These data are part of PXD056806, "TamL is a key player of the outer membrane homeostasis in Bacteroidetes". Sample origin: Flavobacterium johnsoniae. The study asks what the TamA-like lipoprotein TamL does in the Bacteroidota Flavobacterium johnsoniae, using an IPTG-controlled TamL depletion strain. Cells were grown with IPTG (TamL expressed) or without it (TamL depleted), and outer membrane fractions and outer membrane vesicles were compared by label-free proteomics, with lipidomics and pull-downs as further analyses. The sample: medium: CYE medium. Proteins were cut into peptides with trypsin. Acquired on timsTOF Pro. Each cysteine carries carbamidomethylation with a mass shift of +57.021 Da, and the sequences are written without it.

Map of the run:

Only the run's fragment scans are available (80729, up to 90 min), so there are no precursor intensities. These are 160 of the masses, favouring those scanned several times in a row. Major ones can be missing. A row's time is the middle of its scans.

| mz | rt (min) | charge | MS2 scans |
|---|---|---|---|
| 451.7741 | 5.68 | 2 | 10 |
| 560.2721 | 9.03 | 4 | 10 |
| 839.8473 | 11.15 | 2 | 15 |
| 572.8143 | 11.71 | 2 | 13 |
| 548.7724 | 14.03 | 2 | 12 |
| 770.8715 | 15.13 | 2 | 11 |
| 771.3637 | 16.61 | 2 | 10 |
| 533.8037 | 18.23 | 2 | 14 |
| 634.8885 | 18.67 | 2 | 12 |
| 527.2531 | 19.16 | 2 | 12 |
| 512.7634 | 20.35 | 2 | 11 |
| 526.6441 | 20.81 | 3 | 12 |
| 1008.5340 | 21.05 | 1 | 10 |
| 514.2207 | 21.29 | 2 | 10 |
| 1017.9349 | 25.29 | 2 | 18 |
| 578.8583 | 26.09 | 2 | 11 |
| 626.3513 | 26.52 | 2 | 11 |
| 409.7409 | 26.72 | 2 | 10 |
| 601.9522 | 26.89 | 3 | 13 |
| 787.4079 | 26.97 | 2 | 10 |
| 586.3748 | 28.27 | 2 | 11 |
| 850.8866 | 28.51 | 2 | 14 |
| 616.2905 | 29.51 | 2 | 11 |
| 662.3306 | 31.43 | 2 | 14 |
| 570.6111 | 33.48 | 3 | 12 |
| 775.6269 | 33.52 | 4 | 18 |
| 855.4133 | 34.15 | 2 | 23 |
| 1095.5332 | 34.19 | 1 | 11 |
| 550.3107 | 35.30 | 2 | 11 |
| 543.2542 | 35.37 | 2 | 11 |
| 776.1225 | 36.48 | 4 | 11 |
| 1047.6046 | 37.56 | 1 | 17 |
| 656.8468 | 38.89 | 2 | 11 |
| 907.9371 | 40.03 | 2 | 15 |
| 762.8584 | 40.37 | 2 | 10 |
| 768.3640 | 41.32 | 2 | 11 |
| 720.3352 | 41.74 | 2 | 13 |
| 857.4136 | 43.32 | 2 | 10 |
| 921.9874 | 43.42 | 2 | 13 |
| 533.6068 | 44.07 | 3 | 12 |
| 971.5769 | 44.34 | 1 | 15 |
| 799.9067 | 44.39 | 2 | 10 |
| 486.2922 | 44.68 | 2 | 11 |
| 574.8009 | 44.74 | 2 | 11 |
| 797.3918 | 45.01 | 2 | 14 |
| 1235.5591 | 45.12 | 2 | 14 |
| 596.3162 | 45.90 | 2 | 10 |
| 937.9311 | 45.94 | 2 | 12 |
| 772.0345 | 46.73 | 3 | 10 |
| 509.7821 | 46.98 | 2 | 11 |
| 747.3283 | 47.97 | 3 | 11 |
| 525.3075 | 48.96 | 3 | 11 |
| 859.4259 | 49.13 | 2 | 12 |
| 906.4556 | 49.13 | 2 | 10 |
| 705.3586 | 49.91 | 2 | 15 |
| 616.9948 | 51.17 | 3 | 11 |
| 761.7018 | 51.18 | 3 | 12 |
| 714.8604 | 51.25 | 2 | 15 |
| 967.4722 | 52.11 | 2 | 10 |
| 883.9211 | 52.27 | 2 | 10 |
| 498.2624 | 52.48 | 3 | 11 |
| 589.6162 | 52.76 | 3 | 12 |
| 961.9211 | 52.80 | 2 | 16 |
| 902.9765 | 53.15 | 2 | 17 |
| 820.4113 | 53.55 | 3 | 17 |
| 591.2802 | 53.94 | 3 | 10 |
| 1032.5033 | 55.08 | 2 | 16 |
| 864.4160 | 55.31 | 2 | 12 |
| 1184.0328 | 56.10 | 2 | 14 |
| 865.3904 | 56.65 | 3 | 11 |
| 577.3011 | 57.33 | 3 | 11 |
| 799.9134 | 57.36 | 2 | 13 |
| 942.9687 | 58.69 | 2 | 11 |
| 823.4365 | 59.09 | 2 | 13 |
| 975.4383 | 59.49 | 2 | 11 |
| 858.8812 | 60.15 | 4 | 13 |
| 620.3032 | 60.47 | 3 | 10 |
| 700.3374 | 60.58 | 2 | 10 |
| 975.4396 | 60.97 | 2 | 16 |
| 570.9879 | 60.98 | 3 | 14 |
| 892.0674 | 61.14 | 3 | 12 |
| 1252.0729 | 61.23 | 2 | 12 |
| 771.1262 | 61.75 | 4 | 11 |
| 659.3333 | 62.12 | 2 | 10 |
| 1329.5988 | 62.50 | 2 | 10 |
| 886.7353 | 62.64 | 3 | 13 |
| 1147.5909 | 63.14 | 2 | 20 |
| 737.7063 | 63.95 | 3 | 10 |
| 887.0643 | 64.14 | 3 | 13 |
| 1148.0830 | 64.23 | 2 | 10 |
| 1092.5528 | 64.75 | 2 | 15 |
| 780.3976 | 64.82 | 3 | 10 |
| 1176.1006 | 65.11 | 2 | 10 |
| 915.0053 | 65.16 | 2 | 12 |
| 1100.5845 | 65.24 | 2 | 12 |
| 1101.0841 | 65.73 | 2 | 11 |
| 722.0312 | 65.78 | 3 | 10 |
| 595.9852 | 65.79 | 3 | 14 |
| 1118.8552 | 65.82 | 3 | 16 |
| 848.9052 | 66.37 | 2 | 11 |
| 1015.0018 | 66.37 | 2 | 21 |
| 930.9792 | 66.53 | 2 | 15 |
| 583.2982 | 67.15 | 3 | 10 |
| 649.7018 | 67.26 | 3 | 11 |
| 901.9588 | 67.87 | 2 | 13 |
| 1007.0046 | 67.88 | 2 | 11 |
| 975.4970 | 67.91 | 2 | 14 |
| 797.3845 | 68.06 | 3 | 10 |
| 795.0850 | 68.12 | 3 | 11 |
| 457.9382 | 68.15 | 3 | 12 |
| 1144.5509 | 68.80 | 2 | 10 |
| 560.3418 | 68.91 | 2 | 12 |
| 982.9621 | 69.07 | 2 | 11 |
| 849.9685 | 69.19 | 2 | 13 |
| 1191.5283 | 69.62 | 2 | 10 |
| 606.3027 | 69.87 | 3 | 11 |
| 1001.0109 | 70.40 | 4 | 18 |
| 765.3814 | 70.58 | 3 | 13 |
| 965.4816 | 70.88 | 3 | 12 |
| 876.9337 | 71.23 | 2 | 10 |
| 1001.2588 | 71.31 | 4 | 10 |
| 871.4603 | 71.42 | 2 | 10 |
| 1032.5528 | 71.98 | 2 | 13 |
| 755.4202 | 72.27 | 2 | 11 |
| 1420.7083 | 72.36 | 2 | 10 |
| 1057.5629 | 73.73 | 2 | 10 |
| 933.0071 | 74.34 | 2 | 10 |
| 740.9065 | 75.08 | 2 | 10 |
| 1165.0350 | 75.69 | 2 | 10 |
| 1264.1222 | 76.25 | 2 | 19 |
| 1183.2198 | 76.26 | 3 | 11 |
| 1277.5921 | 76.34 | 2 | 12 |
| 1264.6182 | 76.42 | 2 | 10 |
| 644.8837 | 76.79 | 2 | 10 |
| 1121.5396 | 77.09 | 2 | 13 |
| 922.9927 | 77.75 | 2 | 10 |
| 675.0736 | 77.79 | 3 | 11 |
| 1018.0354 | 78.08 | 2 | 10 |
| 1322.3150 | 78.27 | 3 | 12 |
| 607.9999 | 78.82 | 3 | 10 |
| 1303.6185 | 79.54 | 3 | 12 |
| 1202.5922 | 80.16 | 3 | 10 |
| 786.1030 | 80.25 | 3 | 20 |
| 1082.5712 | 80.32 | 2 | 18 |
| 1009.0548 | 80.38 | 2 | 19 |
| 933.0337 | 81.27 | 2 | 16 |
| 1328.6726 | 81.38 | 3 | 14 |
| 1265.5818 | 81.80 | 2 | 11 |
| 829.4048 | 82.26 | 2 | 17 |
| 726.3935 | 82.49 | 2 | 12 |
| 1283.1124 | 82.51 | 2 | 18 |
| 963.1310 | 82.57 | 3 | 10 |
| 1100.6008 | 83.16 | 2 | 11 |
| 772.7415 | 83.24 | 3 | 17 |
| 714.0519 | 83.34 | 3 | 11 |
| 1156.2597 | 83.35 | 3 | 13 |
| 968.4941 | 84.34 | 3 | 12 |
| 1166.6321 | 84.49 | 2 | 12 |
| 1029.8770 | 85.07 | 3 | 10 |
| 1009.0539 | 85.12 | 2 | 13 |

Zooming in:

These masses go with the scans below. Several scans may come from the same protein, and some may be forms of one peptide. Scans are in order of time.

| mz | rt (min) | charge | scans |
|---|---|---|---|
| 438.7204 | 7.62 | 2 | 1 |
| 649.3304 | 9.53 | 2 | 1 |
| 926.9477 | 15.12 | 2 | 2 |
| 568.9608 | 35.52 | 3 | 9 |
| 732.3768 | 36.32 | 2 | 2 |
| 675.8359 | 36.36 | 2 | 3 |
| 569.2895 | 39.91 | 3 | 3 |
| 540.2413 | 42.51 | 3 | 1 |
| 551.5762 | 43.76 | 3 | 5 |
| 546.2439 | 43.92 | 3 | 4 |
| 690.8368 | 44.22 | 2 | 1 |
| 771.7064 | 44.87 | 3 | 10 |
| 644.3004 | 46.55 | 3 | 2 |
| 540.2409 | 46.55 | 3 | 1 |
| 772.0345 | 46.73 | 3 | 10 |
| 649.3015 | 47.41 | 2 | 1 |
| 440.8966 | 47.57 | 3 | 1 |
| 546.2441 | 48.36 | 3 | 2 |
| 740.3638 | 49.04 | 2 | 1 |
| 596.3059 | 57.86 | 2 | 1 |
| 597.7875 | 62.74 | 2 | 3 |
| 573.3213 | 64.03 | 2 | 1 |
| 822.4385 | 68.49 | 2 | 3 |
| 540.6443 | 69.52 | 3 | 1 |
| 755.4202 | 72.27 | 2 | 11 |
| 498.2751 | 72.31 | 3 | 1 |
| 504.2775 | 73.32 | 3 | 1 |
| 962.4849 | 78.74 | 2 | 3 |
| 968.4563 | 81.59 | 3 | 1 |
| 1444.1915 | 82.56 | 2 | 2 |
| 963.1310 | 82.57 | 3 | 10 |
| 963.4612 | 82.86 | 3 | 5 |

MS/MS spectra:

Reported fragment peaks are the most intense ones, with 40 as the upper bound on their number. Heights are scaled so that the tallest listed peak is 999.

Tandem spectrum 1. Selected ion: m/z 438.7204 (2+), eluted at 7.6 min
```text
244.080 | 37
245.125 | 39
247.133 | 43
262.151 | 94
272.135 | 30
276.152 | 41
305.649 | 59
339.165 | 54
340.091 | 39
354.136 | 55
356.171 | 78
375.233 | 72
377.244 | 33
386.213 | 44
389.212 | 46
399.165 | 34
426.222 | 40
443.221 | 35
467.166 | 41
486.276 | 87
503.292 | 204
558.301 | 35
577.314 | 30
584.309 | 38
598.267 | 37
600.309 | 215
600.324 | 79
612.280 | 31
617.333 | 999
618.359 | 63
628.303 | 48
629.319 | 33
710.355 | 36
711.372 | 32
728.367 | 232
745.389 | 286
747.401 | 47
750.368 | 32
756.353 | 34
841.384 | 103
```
Putative peptide: MQNQISR
Confidence: confident
Source protein: Porin (Fjoh_1779, A5FJ03)
Peak identities: 245.125 y(2)-NH3, 262.151 y(2), 375.233 y(3), 443.221 internal NQIS, 503.292 y(4), 598.267 b(5)-NH3, 600.309 y(5)-NH3, 617.333 y(5), 728.367 y(6)-NH3, 745.389 y(6)

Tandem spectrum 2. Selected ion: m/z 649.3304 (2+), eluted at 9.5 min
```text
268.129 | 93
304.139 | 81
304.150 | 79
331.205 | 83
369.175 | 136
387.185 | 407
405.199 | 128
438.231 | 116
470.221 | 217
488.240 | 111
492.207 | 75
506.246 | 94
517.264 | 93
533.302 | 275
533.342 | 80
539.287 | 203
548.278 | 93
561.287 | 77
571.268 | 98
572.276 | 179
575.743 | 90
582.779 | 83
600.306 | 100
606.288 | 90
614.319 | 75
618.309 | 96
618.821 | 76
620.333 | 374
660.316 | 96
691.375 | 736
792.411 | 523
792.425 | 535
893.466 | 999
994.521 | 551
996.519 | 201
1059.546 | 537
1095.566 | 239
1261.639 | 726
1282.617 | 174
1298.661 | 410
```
Putative peptide: TTTTTTASGTTVR
Confidence: confident
Source protein: Porin (Fjoh_1779, A5FJ03)
Peak identities: 304.150 b(3), 387.185 b(4)-H2O, 405.199 b(4), 438.231 y(9)-H2O^2+, 488.240 b(5)-H2O, 506.246 b(5), 533.302 y(5), 539.287 y(11)-H2O^2+, 548.278 y(11)^2+, 620.333 y(6), 660.316 b(7)-H2O, 691.375 y(7), 792.425 y(8), 893.466 y(9), 994.521 y(10), 1095.566 y(11)

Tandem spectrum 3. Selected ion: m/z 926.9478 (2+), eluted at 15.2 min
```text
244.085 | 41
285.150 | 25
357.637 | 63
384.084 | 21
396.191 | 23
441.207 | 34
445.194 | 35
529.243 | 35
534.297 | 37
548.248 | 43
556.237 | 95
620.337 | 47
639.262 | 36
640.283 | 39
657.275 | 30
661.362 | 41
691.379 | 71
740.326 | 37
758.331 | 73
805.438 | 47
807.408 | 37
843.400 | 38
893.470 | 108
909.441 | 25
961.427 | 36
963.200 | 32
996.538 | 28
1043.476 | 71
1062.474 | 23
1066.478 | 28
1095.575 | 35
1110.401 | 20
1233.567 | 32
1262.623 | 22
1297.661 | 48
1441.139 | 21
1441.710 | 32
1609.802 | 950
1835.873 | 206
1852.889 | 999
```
Relative to scan 2, the neutral mass is about 555.23 Da heavier. Shared peaks include scan 2's y(6), y(7), y(9) and y(11).
Putative peptide: DQPAGSTTTTTTASGTTVR
Confidence: fairly confident
Source protein: Porin (Fjoh_1779, A5FJ03)
Peak identities: 556.237 b(6), 620.337 y(6), 691.379 y(7), 740.326 b(8)-H2O, 758.331 b(8), 893.470 y(9), 1043.476 b(11)-H2O, 1095.575 y(11), 1233.567 b(13), 1297.661 y(13), 1441.710 y(15), 1609.802 y(17), 1852.889 precursor

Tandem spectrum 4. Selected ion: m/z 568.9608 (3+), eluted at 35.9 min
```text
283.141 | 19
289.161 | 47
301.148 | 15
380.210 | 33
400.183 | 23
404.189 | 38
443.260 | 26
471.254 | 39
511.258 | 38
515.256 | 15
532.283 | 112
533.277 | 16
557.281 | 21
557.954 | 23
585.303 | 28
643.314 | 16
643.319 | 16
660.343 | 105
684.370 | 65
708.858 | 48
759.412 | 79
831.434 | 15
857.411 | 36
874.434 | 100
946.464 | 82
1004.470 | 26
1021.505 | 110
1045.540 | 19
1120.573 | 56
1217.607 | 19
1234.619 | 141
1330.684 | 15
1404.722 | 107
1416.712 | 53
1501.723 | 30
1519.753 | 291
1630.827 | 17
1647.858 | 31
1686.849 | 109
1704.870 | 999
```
Putative peptide: GKDGINVFDVQKDNR
Confidence: confident
Source protein: Porin (Fjoh_1779, A5FJ03)
Peak identities: 283.141 b(3)-H2O, 289.161 y(2), 301.148 b(3), 380.210 y(6)^2+, 400.183 internal DGIN, 404.189 y(3), 443.260 a(5), 471.254 b(5), 511.258 y(8)^2+, 515.256 y(4)-NH3, 532.283 y(4), 585.303 b(6), 643.314 y(5)-NH3, 660.343 y(5), 684.370 b(7), 708.858 b(13)^2+, 759.412 y(6), 831.434 b(8), 857.411 y(7)-NH3, 874.434 y(7), 946.464 b(9), 1004.470 y(8)-NH3, 1021.505 y(8), 1045.540 b(10), 1120.573 y(9), 1234.619 y(10), 1330.684 y(11)-NH3, 1404.722 y(12), 1416.712 b(13), 1501.723 y(13)-H2O, 1519.753 y(13), 1630.827 y(14)-NH3, 1647.858 y(14), 1704.870 precursor

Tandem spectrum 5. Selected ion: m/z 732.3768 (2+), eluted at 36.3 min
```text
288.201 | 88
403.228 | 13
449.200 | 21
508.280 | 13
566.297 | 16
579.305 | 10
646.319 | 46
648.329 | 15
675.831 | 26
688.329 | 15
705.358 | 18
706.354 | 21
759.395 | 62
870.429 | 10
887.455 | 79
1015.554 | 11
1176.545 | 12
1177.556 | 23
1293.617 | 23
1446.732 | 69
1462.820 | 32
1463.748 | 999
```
Putative peptide: LGYDKQLNEDLR
Confidence: confident
Source protein: Porin (Fjoh_1779, A5FJ03)
Peak identities: 288.201 y(2), 403.228 y(3), 449.200 b(4), 508.280 y(8)^2+, 646.319 y(5), 675.831 y(11)^2+, 688.329 b(6)-NH3, 705.358 b(6), 759.395 y(6), 870.429 y(7)-NH3, 887.455 y(7), 1015.554 y(8), 1176.545 b(10), 1463.748 precursor

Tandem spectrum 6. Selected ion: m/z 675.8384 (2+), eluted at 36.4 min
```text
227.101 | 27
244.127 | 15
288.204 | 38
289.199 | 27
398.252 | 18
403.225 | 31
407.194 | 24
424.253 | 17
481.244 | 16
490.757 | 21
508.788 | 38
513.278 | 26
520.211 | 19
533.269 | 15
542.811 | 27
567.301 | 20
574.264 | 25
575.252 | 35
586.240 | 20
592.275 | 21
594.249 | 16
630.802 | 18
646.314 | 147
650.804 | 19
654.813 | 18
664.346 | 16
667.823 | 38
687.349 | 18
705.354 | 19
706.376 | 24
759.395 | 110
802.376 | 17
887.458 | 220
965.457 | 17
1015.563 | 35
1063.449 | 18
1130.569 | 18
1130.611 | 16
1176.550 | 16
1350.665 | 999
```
Relative to scan 5, the neutral mass is about 113.08 Da lighter. Recurring here: that scan's y(2), y(3), y(5), y(6), y(7) and y(8). Moved by the same mass: scan 5's b(6) to 592.275 (b(5) here), b(10) to 1063.449 (b(9) here).
Putative peptide: GYDKQLNEDLR
Confidence: confident
Source protein: Porin (Fjoh_1779, A5FJ03)
Peak identities: 288.204 y(2), 403.225 y(3), 407.194 internal YDK, 574.264 b(5)-H2O, 575.252 b(5)-NH3, 592.275 b(5), 646.314 y(5), 687.349 b(6)-H2O, 705.354 b(6), 759.395 y(6), 802.376 b(7)-NH3, 887.458 y(7), 1015.563 y(8), 1063.449 b(9), 1130.569 y(9), 1176.550 b(10), 1350.665 precursor

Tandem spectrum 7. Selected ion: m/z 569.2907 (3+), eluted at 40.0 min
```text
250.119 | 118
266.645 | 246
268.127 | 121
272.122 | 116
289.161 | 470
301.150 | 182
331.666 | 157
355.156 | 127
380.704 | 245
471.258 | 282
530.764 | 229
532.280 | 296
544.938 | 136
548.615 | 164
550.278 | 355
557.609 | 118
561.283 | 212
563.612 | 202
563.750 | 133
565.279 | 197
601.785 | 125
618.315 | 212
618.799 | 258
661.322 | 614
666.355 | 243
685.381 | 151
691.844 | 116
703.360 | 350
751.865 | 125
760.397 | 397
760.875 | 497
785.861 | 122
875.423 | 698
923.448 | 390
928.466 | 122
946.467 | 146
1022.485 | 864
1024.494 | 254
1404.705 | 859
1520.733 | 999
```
Relative to scan 4, this peptide measures about 0.99 Da heavier. Shared peaks include that scan's b(3), b(5), b(9), y(2) and y(4). Shifted by that mass, divided by the ion's charge: that scan's y(5) to 661.322, y(6) to 760.397, y(6)^2+ to 380.704, y(7) to 875.423, y(8) to 1022.485.
Putative peptide: GKDGINVFDVQ(+0.98)KDNR
Confidence: confident
Source protein: Porin (Fjoh_1779, A5FJ03)
Peak identities: 266.645 y(4)^2+, 289.161 y(2), 301.150 b(3), 380.704 y(6)^2+, 471.258 b(5), 532.280 y(4), 550.278 y(14)^3+, 561.283 y(9)^2+, 563.612 precursor-NH3^3+, 618.315 y(10)^2+, 661.322 y(5), 666.355 b(7)-H2O, 703.360 y(12)^2+, 751.865 y(13)-H2O^2+, 760.397 y(6), 760.875 y(13)^2+, 875.423 y(7), 928.466 b(9)-H2O, 946.467 b(9), 1022.485 y(8), 1520.733 y(13)

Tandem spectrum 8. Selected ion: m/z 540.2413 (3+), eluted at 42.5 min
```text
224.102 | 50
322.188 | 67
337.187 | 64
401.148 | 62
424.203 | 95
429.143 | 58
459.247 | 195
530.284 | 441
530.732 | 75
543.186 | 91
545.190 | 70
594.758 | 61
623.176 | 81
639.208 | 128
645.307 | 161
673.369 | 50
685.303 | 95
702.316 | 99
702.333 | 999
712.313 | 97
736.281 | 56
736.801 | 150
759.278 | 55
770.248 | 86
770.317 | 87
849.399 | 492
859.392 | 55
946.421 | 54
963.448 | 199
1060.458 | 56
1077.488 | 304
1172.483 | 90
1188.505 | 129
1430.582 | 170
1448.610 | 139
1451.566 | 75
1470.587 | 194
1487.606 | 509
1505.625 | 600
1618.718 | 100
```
Putative peptide: IGQMEN(-17.03)NFGDAHFR
Confidence: tentative
Lower-ranked matches: IGQ(-17.03)MENNFGDAHFR - doubtful; IGQMENN(-17.03)FGDAHFR - doubtful
Source protein: Porin (Fjoh_1779, A5FJ03), if the peptide is right
Peak identities (best match): 322.188 y(2), 459.247 y(3), 530.284 y(4), 530.732 y(9)^2+, 645.307 y(5), 685.303 y(6)-NH3, 702.333 y(6), 770.317 b(7), 849.399 y(7), 946.421 y(8)-NH3, 963.448 y(8), 1060.458 y(9), 1172.483 y(10)-NH3, 1430.582 y(12)-H2O, 1448.610 y(12), 1487.606 y(13)-H2O, 1505.625 y(13), 1618.718 precursor

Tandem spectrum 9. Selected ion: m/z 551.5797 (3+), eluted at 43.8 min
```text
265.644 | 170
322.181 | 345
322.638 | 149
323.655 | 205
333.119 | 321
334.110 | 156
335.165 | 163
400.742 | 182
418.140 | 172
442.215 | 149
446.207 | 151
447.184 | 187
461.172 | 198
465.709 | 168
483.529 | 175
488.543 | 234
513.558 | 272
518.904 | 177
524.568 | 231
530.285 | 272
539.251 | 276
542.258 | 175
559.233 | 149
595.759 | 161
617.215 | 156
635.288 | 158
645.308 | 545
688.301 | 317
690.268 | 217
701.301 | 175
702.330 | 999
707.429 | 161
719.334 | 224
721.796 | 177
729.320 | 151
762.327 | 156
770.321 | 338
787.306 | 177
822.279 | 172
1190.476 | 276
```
Putative peptide: IGQM(+15.99)ENNFGDAHFR picked at isotope +1
Confidence: leaning
Source protein: Porin (Fjoh_1779, A5FJ03), if the peptide is right
Peak identities: 265.644 y(4)^2+, 442.215 y(3)-NH3, 446.207 b(4), 530.285 y(4), 539.251 y(9)^2+, 645.308 y(5), 702.330 y(6)

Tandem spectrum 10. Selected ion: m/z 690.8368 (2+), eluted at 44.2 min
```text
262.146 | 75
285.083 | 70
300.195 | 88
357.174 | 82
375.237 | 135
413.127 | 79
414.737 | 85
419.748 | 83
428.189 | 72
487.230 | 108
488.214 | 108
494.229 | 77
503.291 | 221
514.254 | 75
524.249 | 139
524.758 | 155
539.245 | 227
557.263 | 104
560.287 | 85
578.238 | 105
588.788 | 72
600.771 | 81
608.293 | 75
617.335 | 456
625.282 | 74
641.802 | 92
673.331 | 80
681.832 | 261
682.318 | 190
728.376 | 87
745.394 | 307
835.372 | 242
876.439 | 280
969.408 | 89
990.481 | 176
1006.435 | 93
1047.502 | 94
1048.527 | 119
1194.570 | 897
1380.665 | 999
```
Relative to scan 1, the neutral mass is about 504.23 Da heavier. The peaks in common include scan 1's y(3), y(4), y(5) and y(6).
Putative peptide: VSFGNMQNQISR
Confidence: confident
Source protein: Porin (Fjoh_1779, A5FJ03)
Peak identities: 375.237 y(3), 487.230 b(5)-H2O, 488.214 b(5)-NH3, 503.291 y(4), 524.249 y(9)^2+, 588.788 y(10)-H2O^2+, 617.335 y(5), 681.832 precursor-H2O^2+, 682.318 precursor-NH3^2+, 728.376 y(6)-NH3, 745.394 y(6), 876.439 y(7), 990.481 y(8), 1006.435 b(9), 1047.502 y(9), 1194.570 y(10), 1380.665 precursor

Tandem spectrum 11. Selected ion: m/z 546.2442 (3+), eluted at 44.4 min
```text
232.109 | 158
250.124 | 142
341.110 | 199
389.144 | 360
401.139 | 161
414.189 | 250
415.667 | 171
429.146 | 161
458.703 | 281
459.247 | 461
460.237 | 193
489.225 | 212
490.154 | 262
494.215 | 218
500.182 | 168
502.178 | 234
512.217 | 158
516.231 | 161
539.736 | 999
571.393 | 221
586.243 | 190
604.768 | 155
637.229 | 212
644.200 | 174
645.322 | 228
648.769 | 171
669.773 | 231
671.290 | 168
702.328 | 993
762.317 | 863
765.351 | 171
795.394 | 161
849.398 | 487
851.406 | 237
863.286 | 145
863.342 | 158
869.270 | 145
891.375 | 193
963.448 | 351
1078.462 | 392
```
Putative peptide: IGQMEN(+0.98)NFGDAHFR
Confidence: leaning
Lower-ranked matches: IGQMENN(+0.98)FGDAHFR - doubtful
Source protein: Porin (Fjoh_1779, A5FJ03)
Peak identities (best match): 389.144 internal QME, 459.247 y(3), 539.736 y(9)^2+, 669.773 y(11)^2+, 702.328 y(6), 762.317 y(13)^2+, 849.398 y(7), 963.448 y(8), 1078.462 y(9)

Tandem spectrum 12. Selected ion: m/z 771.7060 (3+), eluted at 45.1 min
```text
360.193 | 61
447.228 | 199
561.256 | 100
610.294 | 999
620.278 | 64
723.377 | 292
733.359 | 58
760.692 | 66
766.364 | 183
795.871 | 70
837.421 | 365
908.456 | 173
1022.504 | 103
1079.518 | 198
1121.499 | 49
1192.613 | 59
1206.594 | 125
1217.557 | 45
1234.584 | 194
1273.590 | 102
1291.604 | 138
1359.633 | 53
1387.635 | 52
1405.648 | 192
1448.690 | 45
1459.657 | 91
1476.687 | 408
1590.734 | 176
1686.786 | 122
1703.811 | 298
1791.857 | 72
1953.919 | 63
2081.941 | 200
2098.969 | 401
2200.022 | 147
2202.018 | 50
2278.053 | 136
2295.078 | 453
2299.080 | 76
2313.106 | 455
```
Putative peptide: LTGSYYHNANLGNANIYSANR
Confidence: confident
Source protein: Porin (Fjoh_1779, A5FJ03)
Peak identities: 360.193 y(3), 447.228 y(4), 561.256 b(10)^2+, 610.294 y(5), 723.377 y(6), 795.871 b(15)^2+, 837.421 y(7), 908.456 y(8), 1022.504 y(9), 1079.518 y(10), 1121.499 b(10), 1192.613 y(11), 1206.594 a(11), 1217.557 b(11)-NH3, 1234.584 b(11), 1273.590 b(12)-H2O, 1291.604 b(12), 1387.635 b(13)-H2O, 1405.648 b(13), 1448.690 a(14), 1459.657 b(14)-NH3, 1476.687 b(14), 1590.734 b(15), 1686.786 b(16)-NH3, 1703.811 b(16), 1791.857 y(16), 1953.919 b(18), 2081.941 y(19)-NH3, 2098.969 y(19), 2200.022 y(20), 2313.106 precursor

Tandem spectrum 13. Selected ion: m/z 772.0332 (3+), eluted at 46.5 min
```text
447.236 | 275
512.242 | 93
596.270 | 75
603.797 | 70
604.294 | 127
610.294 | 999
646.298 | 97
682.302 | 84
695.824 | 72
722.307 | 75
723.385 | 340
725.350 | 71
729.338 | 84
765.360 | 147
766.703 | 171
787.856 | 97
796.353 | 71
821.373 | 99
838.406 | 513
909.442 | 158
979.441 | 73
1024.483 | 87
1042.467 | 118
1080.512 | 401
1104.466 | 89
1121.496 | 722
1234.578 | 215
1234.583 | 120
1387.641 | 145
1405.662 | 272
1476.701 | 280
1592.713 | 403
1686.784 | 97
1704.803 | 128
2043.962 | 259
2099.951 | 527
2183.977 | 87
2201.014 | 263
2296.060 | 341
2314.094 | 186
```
Compared with scan 12, this peptide measures about 0.98 Da heavier. Shared peaks include that scan's b(10), b(11), b(13), b(14), y(4), y(5) and y(6). Shifted by that mass, divided by the ion's charge: scan 12's b(15)^2+ to 796.353, b(16) to 1704.803, y(7) to 838.406, y(8) to 909.442, y(10) to 1080.512.
Putative peptide: LTGSYYHNANLGNAN(+0.98)IYSANR
Confidence: confident
Source protein: Porin (Fjoh_1779, A5FJ03)
Peak identities: 447.236 y(4), 512.242 y(9)^2+, 610.294 y(5), 646.298 b(12)^2+, 723.385 y(6), 787.856 b(15)-NH3^2+, 796.353 b(15)^2+, 821.373 y(7)-NH3, 838.406 y(7), 909.442 y(8), 1080.512 y(10), 1104.466 b(10)-NH3, 1121.496 b(10), 1234.583 b(11), 1387.641 b(13)-H2O, 1405.662 b(13), 1476.701 b(14), 1686.784 b(16)-H2O, 1704.803 b(16), 2099.951 y(19), 2183.977 y(20)-NH3, 2201.014 y(20), 2314.094 precursor

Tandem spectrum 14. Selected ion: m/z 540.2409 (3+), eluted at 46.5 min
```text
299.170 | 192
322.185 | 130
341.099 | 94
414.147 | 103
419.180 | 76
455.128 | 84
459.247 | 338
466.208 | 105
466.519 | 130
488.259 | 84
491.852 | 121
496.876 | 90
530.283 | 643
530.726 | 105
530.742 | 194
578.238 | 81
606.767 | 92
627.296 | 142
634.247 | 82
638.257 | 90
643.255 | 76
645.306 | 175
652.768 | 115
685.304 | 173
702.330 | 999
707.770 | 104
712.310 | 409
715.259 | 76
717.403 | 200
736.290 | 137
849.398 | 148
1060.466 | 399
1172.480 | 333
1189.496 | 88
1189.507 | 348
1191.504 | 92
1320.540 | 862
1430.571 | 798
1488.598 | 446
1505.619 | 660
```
Putative peptide: IGQMEN(-17.03)NFGDAHFR
Confidence: tentative
Lower-ranked matches: IGQMENN(-17.03)FGDAHFR - doubtful
Source protein: Porin (Fjoh_1779, A5FJ03), if the peptide is right
Peak identities (best match): 299.170 b(3), 322.185 y(2), 459.247 y(3), 530.283 y(4), 530.726 y(9)^2+, 627.296 y(5)-H2O, 638.257 b(6)-H2O, 645.306 y(5), 685.304 y(6)-NH3, 702.330 y(6), 849.398 y(7), 1060.466 y(9), 1172.480 y(10)-NH3, 1189.507 y(10), 1320.540 y(11), 1430.571 y(12)-H2O, 1488.598 y(13)-NH3, 1505.619 y(13)

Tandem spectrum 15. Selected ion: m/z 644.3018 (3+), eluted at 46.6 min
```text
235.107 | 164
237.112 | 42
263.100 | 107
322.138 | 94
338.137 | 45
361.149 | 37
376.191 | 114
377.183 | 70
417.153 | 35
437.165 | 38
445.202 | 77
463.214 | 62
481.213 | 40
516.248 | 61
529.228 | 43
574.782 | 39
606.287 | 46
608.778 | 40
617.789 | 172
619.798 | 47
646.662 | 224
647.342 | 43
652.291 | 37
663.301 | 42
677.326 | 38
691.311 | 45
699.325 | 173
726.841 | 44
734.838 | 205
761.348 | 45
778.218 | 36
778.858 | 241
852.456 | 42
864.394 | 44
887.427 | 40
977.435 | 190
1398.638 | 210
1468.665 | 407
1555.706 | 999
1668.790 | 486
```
Putative peptide: DFLSAYSAVNQGHCHPK
Confidence: fairly confident
Source protein: ornithine aminotransferase (Fjoh_4657, A5FAX1)
Peak identities: 235.107 a(2), 263.100 b(2), 322.138 internal SAY, 376.191 b(3), 445.202 b(4)-H2O, 463.214 b(4), 516.248 b(5)-H2O, 608.778 y(11)-H2O^2+, 617.789 y(11)^2+, 699.325 y(12)^2+, 734.838 y(13)^2+, 977.435 y(8), 1468.665 y(13), 1555.706 y(14), 1668.790 y(15)

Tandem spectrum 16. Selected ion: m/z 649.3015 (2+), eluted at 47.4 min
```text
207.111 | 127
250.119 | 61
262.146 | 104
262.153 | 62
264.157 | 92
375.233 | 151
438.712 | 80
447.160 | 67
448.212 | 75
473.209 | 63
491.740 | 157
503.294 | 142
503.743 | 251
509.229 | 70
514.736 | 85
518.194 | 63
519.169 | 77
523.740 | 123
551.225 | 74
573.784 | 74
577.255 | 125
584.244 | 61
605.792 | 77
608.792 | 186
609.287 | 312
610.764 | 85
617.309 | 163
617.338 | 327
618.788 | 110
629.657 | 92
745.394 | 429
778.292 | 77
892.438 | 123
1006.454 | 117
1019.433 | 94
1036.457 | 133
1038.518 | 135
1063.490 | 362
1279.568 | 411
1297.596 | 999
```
Relative to scan 10, this peptide measures about 83.07 Da lighter. Recurring here: scan 10's y(3), y(4), y(5) and y(6).
Putative peptide: SFGNM(+15.99)QNQISR
Confidence: confident
Source protein: Porin (Fjoh_1779, A5FJ03)
Peak identities: 207.111 a(2), 262.153 y(2), 375.233 y(3), 503.294 y(4), 503.743 y(8)^2+, 523.740 y(9)-NH3^2+, 573.784 y(10)-CH4SO^2+, 605.792 y(10)^2+, 617.338 y(5), 745.394 y(6), 778.292 b(7)-NH3, 892.438 y(7), 1006.454 y(8), 1019.433 b(9)-NH3, 1036.457 b(9), 1063.490 y(9), 1297.596 precursor

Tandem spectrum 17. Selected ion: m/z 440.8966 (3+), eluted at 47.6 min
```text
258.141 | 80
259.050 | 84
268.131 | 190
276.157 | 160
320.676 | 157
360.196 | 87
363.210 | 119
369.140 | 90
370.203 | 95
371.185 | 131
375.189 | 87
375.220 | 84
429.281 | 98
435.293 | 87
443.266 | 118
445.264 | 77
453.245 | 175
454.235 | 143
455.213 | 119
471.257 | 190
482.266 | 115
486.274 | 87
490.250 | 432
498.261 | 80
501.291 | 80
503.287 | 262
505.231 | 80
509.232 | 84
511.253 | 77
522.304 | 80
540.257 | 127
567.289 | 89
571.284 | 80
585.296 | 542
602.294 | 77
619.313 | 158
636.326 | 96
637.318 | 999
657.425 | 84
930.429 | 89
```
Against scan 7, this peptide measures about 385.18 Da lighter. Shared peaks include that scan's b(5). Moved by the same mass: scan 7's y(6) to 375.220 (y(3) here), y(7) to 490.250 (y(4) here), y(8) to 637.318 (y(5) here).
Putative peptide: GKDGINVFDVQ(+0.98)K
Confidence: confident
Source protein: Porin (Fjoh_1779, A5FJ03)
Peak identities: 276.157 y(2), 375.220 y(3), 453.245 b(5)-H2O, 454.235 b(5)-NH3, 471.257 b(5), 482.266 y(8)^2+, 490.250 y(4), 567.289 b(6)-H2O, 585.296 b(6), 619.313 y(5)-H2O, 637.318 y(5)

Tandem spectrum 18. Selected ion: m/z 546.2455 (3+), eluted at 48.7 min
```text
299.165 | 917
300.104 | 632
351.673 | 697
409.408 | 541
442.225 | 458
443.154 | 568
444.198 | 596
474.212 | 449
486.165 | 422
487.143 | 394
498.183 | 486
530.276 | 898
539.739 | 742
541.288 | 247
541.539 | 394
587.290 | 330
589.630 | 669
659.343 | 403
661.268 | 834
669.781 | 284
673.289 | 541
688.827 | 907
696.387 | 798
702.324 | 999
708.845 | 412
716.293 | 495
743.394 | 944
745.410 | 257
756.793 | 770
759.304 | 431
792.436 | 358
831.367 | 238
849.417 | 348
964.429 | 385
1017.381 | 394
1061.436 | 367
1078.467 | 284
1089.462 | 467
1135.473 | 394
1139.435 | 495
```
Putative peptide: IGQMENN(+0.98)FGDAHFR
Confidence: tentative
Lower-ranked matches: IGQMEN(+0.98)NFGDAHFR - doubtful
Source protein: Porin (Fjoh_1779, A5FJ03), if the peptide is right
Peak identities (best match): 299.165 b(3), 351.673 y(6)^2+, 442.225 y(3)-NH3, 474.212 y(8)-NH3^2+, 530.276 y(4), 539.739 y(9)^2+, 661.268 y(11)-NH3^2+, 669.781 y(11)^2+, 673.289 b(6), 702.324 y(6), 849.417 y(7), 964.429 y(8), 1061.436 y(9)-NH3, 1078.467 y(9)

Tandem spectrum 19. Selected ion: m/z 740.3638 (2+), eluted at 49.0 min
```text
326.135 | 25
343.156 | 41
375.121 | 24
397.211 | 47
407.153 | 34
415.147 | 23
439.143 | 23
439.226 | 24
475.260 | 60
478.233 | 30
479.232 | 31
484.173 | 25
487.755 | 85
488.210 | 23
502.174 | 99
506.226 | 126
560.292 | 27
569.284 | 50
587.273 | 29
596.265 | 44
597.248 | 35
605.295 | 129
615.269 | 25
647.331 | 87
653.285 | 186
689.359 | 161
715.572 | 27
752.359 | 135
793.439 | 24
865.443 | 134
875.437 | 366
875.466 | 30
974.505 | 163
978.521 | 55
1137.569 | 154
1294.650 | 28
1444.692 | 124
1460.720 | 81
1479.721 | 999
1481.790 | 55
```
Putative peptide: GEGVYVWDVDGKR
Confidence: confident
Source protein: ornithine aminotransferase (Fjoh_4657, A5FAX1)
Peak identities: 343.156 b(4), 475.260 y(4), 478.233 a(5), 487.755 y(8)^2+, 488.210 b(5)-H2O, 506.226 b(5), 560.292 y(9)-H2O^2+, 569.284 y(9)^2+, 587.273 b(6)-H2O, 605.295 b(6), 647.331 y(11)^2+, 689.359 y(6), 875.437 y(7), 974.505 y(8), 1137.569 y(9), 1479.721 precursor
Likely interfering peptide: DADAEIIVGGNYDK (2+, m/z 740.35): 502.174 b(5), 596.265 y(5), 653.285 y(6), 752.359 y(7), 865.443 y(8), 978.521 y(9)

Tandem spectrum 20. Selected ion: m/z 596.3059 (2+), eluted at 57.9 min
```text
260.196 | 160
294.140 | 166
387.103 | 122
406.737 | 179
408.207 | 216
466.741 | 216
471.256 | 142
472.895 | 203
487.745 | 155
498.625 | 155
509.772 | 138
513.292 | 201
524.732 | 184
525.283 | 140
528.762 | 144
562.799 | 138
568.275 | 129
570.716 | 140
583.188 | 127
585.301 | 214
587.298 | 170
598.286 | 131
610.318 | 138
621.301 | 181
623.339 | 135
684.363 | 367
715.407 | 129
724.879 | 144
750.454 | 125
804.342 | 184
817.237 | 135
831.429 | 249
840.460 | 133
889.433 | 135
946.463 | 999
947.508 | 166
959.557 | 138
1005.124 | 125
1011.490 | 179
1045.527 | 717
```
Compared with scan 4, the neutral mass is about 513.26 Da lighter. The peaks in common include scan 4's b(5), b(6), b(7), b(8), b(9) and b(10).
Putative peptide: GKDGINVFDVQ
Confidence: confident
Source protein: Porin (Fjoh_1779, A5FJ03)
Peak identities: 471.256 b(5), 568.275 b(6)-NH3, 585.301 b(6), 587.298 precursor-H2O^2+, 684.363 b(7), 831.429 b(8), 946.463 b(9), 1045.527 b(10)

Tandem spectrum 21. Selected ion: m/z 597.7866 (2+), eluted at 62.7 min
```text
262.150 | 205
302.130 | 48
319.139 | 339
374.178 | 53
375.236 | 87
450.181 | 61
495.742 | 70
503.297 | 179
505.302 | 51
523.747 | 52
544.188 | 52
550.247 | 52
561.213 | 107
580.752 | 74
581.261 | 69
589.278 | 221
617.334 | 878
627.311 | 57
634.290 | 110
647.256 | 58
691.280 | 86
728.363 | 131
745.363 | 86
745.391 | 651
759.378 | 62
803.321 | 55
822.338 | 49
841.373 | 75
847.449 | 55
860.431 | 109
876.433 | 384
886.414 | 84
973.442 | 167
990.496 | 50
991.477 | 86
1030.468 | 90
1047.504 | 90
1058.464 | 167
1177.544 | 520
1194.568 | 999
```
Against scan 10, this peptide measures about 186.10 Da lighter. The peaks in common include that scan's y(3), y(4), y(5), y(6), y(7) and y(9).
Putative peptide: FGNMQNQISR
Confidence: confident
Source protein: Porin (Fjoh_1779, A5FJ03)
Peak identities: 262.150 y(2), 319.139 b(3), 375.236 y(3), 450.181 b(4), 495.742 y(8)^2+, 503.297 y(4), 561.213 b(5)-NH3, 589.278 precursor-NH3^2+, 617.334 y(5), 728.363 y(6)-NH3, 745.391 y(6), 803.321 b(7)-NH3, 876.433 y(7), 973.442 y(8)-NH3, 1030.468 y(9)-NH3, 1047.504 y(9), 1194.568 precursor

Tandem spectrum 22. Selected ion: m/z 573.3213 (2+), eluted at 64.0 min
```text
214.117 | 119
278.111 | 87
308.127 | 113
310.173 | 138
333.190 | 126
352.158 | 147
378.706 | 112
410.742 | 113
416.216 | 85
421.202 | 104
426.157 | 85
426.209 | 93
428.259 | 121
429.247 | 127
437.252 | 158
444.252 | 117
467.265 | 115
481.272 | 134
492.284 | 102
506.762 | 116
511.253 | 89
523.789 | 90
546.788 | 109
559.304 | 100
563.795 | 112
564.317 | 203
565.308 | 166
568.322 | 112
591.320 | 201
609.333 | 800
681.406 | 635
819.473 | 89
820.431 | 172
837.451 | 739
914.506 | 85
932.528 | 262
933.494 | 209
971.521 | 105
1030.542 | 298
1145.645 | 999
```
Putative peptide: no peptide assigned

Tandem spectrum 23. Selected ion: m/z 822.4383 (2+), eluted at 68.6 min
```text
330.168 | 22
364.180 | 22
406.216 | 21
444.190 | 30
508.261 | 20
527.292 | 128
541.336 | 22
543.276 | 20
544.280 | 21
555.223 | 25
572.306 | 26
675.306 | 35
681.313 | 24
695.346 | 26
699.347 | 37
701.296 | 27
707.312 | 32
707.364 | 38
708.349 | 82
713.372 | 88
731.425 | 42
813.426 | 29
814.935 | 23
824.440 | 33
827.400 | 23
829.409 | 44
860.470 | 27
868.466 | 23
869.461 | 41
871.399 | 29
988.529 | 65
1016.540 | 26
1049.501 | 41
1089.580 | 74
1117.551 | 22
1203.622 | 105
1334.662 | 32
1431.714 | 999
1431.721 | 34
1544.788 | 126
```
Putative peptide: VLPMNTGAEAVETALK
Confidence: confident
Source protein: ornithine aminotransferase (Fjoh_4657, A5FAX1)
Peak identities: 330.168 internal VET, 444.190 internal PMNT, 695.346 b(7)-H2O, 707.364 y(14)-H2O^2+, 713.372 b(7), 731.425 y(7), 813.426 precursor-H2O^2+, 860.470 y(8), 988.529 y(10), 1089.580 y(11), 1203.622 y(12), 1334.662 y(13), 1431.714 y(14), 1544.788 y(15)

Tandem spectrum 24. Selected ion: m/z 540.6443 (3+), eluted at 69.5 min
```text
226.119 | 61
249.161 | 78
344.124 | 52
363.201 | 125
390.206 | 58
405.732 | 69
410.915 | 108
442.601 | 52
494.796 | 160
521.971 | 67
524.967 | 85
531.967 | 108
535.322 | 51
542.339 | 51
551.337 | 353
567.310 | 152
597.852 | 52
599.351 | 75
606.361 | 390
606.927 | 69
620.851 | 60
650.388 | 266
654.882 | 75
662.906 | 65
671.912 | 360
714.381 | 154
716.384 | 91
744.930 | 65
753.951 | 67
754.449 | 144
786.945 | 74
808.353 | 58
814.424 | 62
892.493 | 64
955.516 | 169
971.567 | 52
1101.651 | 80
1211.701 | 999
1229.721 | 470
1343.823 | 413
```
Putative peptide: GGYLQID(-18.01)KLDFIKK
Confidence: doubtful
Source protein: Porin (Fjoh_1779, A5FJ03), if the peptide is right
Peak identities: 226.119 internal D(-18.01)K, 494.796 y(8)^2+, 542.339 y(9)-H2O^2+, 551.337 y(9)^2+, 606.361 y(10)-H2O^2+, 650.388 y(5), 662.906 y(11)-H2O^2+, 671.912 y(11)^2+, 744.930 y(12)-NH3^2+, 971.567 y(8)-NH3, 1101.651 y(9), 1211.701 y(10)-H2O, 1229.721 y(10)

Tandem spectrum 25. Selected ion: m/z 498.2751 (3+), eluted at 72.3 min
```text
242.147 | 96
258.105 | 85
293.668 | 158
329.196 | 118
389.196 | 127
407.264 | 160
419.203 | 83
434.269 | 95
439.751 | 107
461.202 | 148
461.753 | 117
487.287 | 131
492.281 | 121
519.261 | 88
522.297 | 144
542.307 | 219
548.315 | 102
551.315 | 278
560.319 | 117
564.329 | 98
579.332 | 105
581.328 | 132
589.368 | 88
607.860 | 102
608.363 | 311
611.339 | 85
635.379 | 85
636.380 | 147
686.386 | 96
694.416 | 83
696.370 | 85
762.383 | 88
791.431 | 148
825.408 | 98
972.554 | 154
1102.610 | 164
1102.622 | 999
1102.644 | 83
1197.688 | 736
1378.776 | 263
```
Putative peptide: GGYLQ(-17.03)IDKLDFIK
Confidence: tentative
Source protein: Porin (Fjoh_1779, A5FJ03), if the peptide is right
Peak identities: 407.264 y(3), 439.751 y(7)^2+, 487.287 y(8)-H2O^2+, 522.297 y(4), 608.363 y(10)^2+, 635.379 y(5), 1102.610 y(9), 1197.688 y(10)-H2O, 1378.776 y(11)

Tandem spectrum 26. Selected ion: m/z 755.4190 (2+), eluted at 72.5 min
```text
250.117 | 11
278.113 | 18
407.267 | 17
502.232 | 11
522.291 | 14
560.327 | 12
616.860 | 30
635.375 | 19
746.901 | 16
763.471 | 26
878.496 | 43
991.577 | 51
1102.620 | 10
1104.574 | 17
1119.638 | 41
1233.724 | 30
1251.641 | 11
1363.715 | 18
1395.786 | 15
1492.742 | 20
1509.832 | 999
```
Putative peptide: GGYLQIDKLDFIK
Confidence: confident
Source protein: Porin (Fjoh_1779, A5FJ03)
Peak identities: 250.117 a(3), 278.113 b(3), 407.267 y(3), 502.232 b(5)-NH3, 522.291 y(4), 560.327 y(9)^2+, 616.860 y(10)^2+, 635.375 y(5), 746.901 precursor-NH3^2+, 763.471 y(6), 878.496 y(7), 991.577 y(8), 1102.620 y(9)-NH3, 1119.638 y(9), 1363.715 b(12), 1395.786 y(11), 1509.832 precursor

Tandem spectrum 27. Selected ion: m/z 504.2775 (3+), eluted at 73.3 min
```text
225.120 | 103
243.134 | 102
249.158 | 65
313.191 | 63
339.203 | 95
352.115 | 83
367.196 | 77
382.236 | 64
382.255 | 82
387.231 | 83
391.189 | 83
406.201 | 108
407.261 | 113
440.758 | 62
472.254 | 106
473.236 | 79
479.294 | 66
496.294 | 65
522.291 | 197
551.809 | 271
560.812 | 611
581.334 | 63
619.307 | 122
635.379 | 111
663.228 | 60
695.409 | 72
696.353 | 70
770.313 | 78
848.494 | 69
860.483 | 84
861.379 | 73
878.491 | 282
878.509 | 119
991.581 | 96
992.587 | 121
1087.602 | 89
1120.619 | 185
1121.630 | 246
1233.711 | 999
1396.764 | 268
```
Against scan 26, the neutral mass is about 0.99 Da heavier. Recurring here: that scan's y(3), y(4), y(5), y(7) and y(8). Shifted by that mass, divided by the ion's charge: that scan's y(9) to 1120.619, y(9)^2+ to 560.812, y(11) to 1396.764.
Putative peptide: GGYLQ(+0.98)IDKLDFIK
Confidence: confident
Source protein: Porin (Fjoh_1779, A5FJ03)
Peak identities: 243.134 internal LQ(+0.98), 382.236 y(6)^2+, 391.189 b(4), 407.261 y(3), 496.294 y(8)^2+, 522.291 y(4), 551.809 y(9)-H2O^2+, 560.812 y(9)^2+, 635.379 y(5), 860.483 y(7)-H2O, 878.491 y(7), 991.581 y(8), 1120.619 y(9), 1121.630 y(9) isotope, 1233.711 y(10), 1396.764 y(11)

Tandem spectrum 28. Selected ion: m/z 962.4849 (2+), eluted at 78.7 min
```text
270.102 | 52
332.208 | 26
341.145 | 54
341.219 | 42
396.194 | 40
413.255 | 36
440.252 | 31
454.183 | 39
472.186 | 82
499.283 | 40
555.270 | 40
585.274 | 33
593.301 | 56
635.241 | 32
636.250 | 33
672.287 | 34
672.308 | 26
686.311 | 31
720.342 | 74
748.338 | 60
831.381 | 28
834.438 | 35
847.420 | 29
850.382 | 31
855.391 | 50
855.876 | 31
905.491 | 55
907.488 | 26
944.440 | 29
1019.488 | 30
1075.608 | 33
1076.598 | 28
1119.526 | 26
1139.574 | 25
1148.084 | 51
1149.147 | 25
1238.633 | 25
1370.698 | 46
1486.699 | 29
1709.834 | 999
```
Putative peptide: TLPGADMYLGAQLFDGVR
Confidence: fairly confident
Source protein: Porin (Fjoh_1779, A5FJ03)
Peak identities: 341.145 internal PGAD, 440.252 b(5), 472.186 internal PGADM, 555.270 b(6), 593.301 y(5), 686.311 b(7), 831.381 b(8)-H2O, 834.438 y(7), 905.491 y(8), 944.440 b(9)-H2O, 1019.488 b(10), 1075.608 y(10), 1238.633 y(11), 1709.834 y(16)

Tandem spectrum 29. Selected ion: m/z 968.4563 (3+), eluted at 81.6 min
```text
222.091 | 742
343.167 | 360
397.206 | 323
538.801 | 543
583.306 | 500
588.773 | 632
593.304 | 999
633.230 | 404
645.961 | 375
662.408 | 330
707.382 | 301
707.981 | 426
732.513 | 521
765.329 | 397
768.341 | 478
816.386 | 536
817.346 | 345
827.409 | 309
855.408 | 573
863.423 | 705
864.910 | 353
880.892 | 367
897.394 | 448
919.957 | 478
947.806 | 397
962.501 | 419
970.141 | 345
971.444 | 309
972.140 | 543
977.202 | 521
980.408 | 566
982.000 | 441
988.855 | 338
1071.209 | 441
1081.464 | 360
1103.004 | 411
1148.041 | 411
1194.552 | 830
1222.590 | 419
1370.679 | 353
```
Putative peptide: LMNTENNFTLPGADM(+15.99)YLGAQLFDGVR
Confidence: tentative
Lower-ranked matches: LM(+15.99)NTENNFTLPGADMYLGAQLFDGVR - doubtful
Source protein: Porin (Fjoh_1779, A5FJ03), if the peptide is right
Peak identities (best match): 593.304 y(5), 817.346 b(7), 863.423 y(16)^2+, 919.957 y(17)^2+, 962.501 y(9), 1222.590 y(22)^2+

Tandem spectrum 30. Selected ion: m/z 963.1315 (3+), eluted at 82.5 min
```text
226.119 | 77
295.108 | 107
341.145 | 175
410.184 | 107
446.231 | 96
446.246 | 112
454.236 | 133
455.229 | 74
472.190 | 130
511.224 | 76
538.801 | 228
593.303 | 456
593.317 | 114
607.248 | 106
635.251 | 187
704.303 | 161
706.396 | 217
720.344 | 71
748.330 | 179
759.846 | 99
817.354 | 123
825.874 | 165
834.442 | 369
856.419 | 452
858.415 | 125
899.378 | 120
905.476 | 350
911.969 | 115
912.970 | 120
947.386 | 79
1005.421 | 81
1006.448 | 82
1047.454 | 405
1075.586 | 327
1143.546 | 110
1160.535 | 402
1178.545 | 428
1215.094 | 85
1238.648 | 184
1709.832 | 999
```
Against scan 28, the neutral mass is about 963.42 Da heavier. Shared peaks include that scan's y(5), y(7), y(8), y(10), y(11) and y(16).
Putative peptide: LMNTENNFTLPGADMYLGAQLFDGVR
Confidence: fairly confident
Source protein: Porin (Fjoh_1779, A5FJ03)
Peak identities: 226.119 internal PGA, 295.108 internal MY, 341.145 internal PGAD, 446.231 y(4), 593.303 y(5), 635.251 internal PGADMY, 706.396 y(6), 817.354 b(7), 834.442 y(7), 905.476 y(8), 911.969 y(17)^2+, 947.386 b(8)-NH3, 1047.454 b(9)-H2O, 1075.586 y(10), 1160.535 b(10)-H2O, 1178.545 b(10), 1238.648 y(11), 1709.832 y(16)

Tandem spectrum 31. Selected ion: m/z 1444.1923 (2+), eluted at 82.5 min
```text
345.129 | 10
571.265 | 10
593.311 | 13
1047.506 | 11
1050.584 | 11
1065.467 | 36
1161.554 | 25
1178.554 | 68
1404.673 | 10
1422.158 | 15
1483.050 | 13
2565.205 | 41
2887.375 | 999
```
Putative peptide: LMNTENNFTLPGADMYLGAQLFDGVR
Confidence: tentative
Source protein: Porin (Fjoh_1779, A5FJ03), if the peptide is right
Peak identities: 571.265 b(5)-H2O, 593.311 y(5), 1065.467 b(9), 1178.554 b(10), 2887.375 precursor

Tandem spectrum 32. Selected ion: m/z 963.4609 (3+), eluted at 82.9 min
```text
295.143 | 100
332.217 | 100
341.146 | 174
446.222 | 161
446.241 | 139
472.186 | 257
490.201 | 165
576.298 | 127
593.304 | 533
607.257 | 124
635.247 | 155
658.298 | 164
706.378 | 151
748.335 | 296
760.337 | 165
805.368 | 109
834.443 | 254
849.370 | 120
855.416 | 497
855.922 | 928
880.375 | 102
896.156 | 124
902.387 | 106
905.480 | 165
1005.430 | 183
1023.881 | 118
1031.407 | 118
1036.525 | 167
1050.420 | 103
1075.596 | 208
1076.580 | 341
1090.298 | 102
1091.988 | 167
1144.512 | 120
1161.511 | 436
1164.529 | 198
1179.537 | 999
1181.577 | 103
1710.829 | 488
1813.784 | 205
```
Putative peptide: LMNTEN(+0.98)NFTLPGADMYLGAQLFDGVR
Confidence: doubtful
Lower-ranked matches: LMN(+0.98)TENNFTLPGADMYLGAQLFDGVR - doubtful; LMNTENN(+0.98)FTLPGADMYLGAQLFDGVR - doubtful
Source protein: Porin (Fjoh_1779, A5FJ03)
Peak identities (best match): 341.146 internal PGAD, 446.241 y(4), 472.186 internal PGADM, 593.304 y(5), 635.247 internal PGADMY, 706.378 y(6), 834.443 y(7), 855.416 y(16)^2+, 855.922 y(16)^2+ isotope, 905.480 y(8), 1075.596 y(10), 1161.511 b(10)-H2O, 1179.537 b(10), 1813.784 b(16)

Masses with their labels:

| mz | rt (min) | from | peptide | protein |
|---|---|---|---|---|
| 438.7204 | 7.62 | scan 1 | MQNQISR | Porin (A5FJ03) |
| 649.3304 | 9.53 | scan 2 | TTTTTTASGTTVR | Porin (A5FJ03) |
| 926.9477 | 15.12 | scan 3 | DQPAGSTTTTTTASGTTVR | Porin (A5FJ03) |
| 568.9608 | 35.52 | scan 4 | GKDGINVFDVQKDNR | Porin (A5FJ03) |
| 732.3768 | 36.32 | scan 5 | LGYDKQLNEDLR | Porin (A5FJ03) |
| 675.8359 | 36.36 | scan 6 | GYDKQLNEDLR | Porin (A5FJ03) |
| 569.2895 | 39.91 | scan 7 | GKDGINVFDVQ(+0.98)KDNR | Porin (A5FJ03) |
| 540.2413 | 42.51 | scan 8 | IGQMEN(-17.03)NFGDAHFR (only a guess) | Porin (A5FJ03), if the peptide is right |
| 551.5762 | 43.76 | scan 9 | IGQM(+15.99)ENNFGDAHFR picked at isotope +1 (uncertain) | Porin (A5FJ03), if the peptide is right |
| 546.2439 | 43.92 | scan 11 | IGQMEN(+0.98)NFGDAHFR (site uncertain) | Porin (A5FJ03) |
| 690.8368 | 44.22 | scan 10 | VSFGNMQNQISR | Porin (A5FJ03) |
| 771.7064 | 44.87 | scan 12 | LTGSYYHNANLGNANIYSANR | Porin (A5FJ03) |
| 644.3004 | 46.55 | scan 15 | DFLSAYSAVNQGHCHPK | ornithine aminotransferase (A5FAX1) |
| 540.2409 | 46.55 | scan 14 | IGQMEN(-17.03)NFGDAHFR (only a guess) | Porin (A5FJ03), if the peptide is right |
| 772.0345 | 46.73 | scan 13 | LTGSYYHNANLGNAN(+0.98)IYSANR | Porin (A5FJ03) |
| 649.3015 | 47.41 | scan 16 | SFGNM(+15.99)QNQISR | Porin (A5FJ03) |
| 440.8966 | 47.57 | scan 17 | GKDGINVFDVQ(+0.98)K | Porin (A5FJ03) |
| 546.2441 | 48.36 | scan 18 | IGQMENN(+0.98)FGDAHFR (uncertain) | Porin (A5FJ03), if the peptide is right |
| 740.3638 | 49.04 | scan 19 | GEGVYVWDVDGKR | ornithine aminotransferase (A5FAX1) |
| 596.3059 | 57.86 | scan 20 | GKDGINVFDVQ | Porin (A5FJ03) |
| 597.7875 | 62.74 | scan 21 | FGNMQNQISR | Porin (A5FJ03) |
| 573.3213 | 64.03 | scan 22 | unlabelled | - |
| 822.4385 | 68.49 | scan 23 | VLPMNTGAEAVETALK | ornithine aminotransferase (A5FAX1) |
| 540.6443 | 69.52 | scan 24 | GGYLQID(-18.01)KLDFIKK (only a guess) | Porin (A5FJ03), if the peptide is right |
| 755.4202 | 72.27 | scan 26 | GGYLQIDKLDFIK | Porin (A5FJ03) |
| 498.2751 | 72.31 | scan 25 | GGYLQ(-17.03)IDKLDFIK (uncertain) | Porin (A5FJ03), if the peptide is right |
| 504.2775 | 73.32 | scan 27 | GGYLQ(+0.98)IDKLDFIK | Porin (A5FJ03) |
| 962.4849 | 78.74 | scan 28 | TLPGADMYLGAQLFDGVR | Porin (A5FJ03) |
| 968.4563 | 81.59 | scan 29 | LMNTENNFTLPGADM(+15.99)YLGAQLFDGVR (only a guess) | Porin (A5FJ03), if the peptide is right |
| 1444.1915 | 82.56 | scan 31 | LMNTENNFTLPGADMYLGAQLFDGVR (uncertain) | Porin (A5FJ03), if the peptide is right |
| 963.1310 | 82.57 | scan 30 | LMNTENNFTLPGADMYLGAQLFDGVR | Porin (A5FJ03) |
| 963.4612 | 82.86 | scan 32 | LMNTEN(+0.98)NFTLPGADMYLGAQLFDGVR (site uncertain) | Porin (A5FJ03) |

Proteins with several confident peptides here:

- Scans 1, 2, 3, 4, 5, 6, 7, 10, 11, 12, 13, 16, 17, 20, 21, 26, 27, 28, 30 and 32: 16 peptides of Porin (Fjoh_1779, A5FJ03). These scans cover residues 21-47, 72-90, 97-122, 141-153, 168-181, 255-266 and 269-289 of its 483 residues. Scans 8, 9, 14, 18, 24, 25, 29 and 31 may belong here too.
- Scans 15, 19 and 23: 3 peptides of ornithine aminotransferase (Fjoh_4657, A5FAX1). These scans cover residues 37-49, 52-68 and 108-123 of its 417 residues.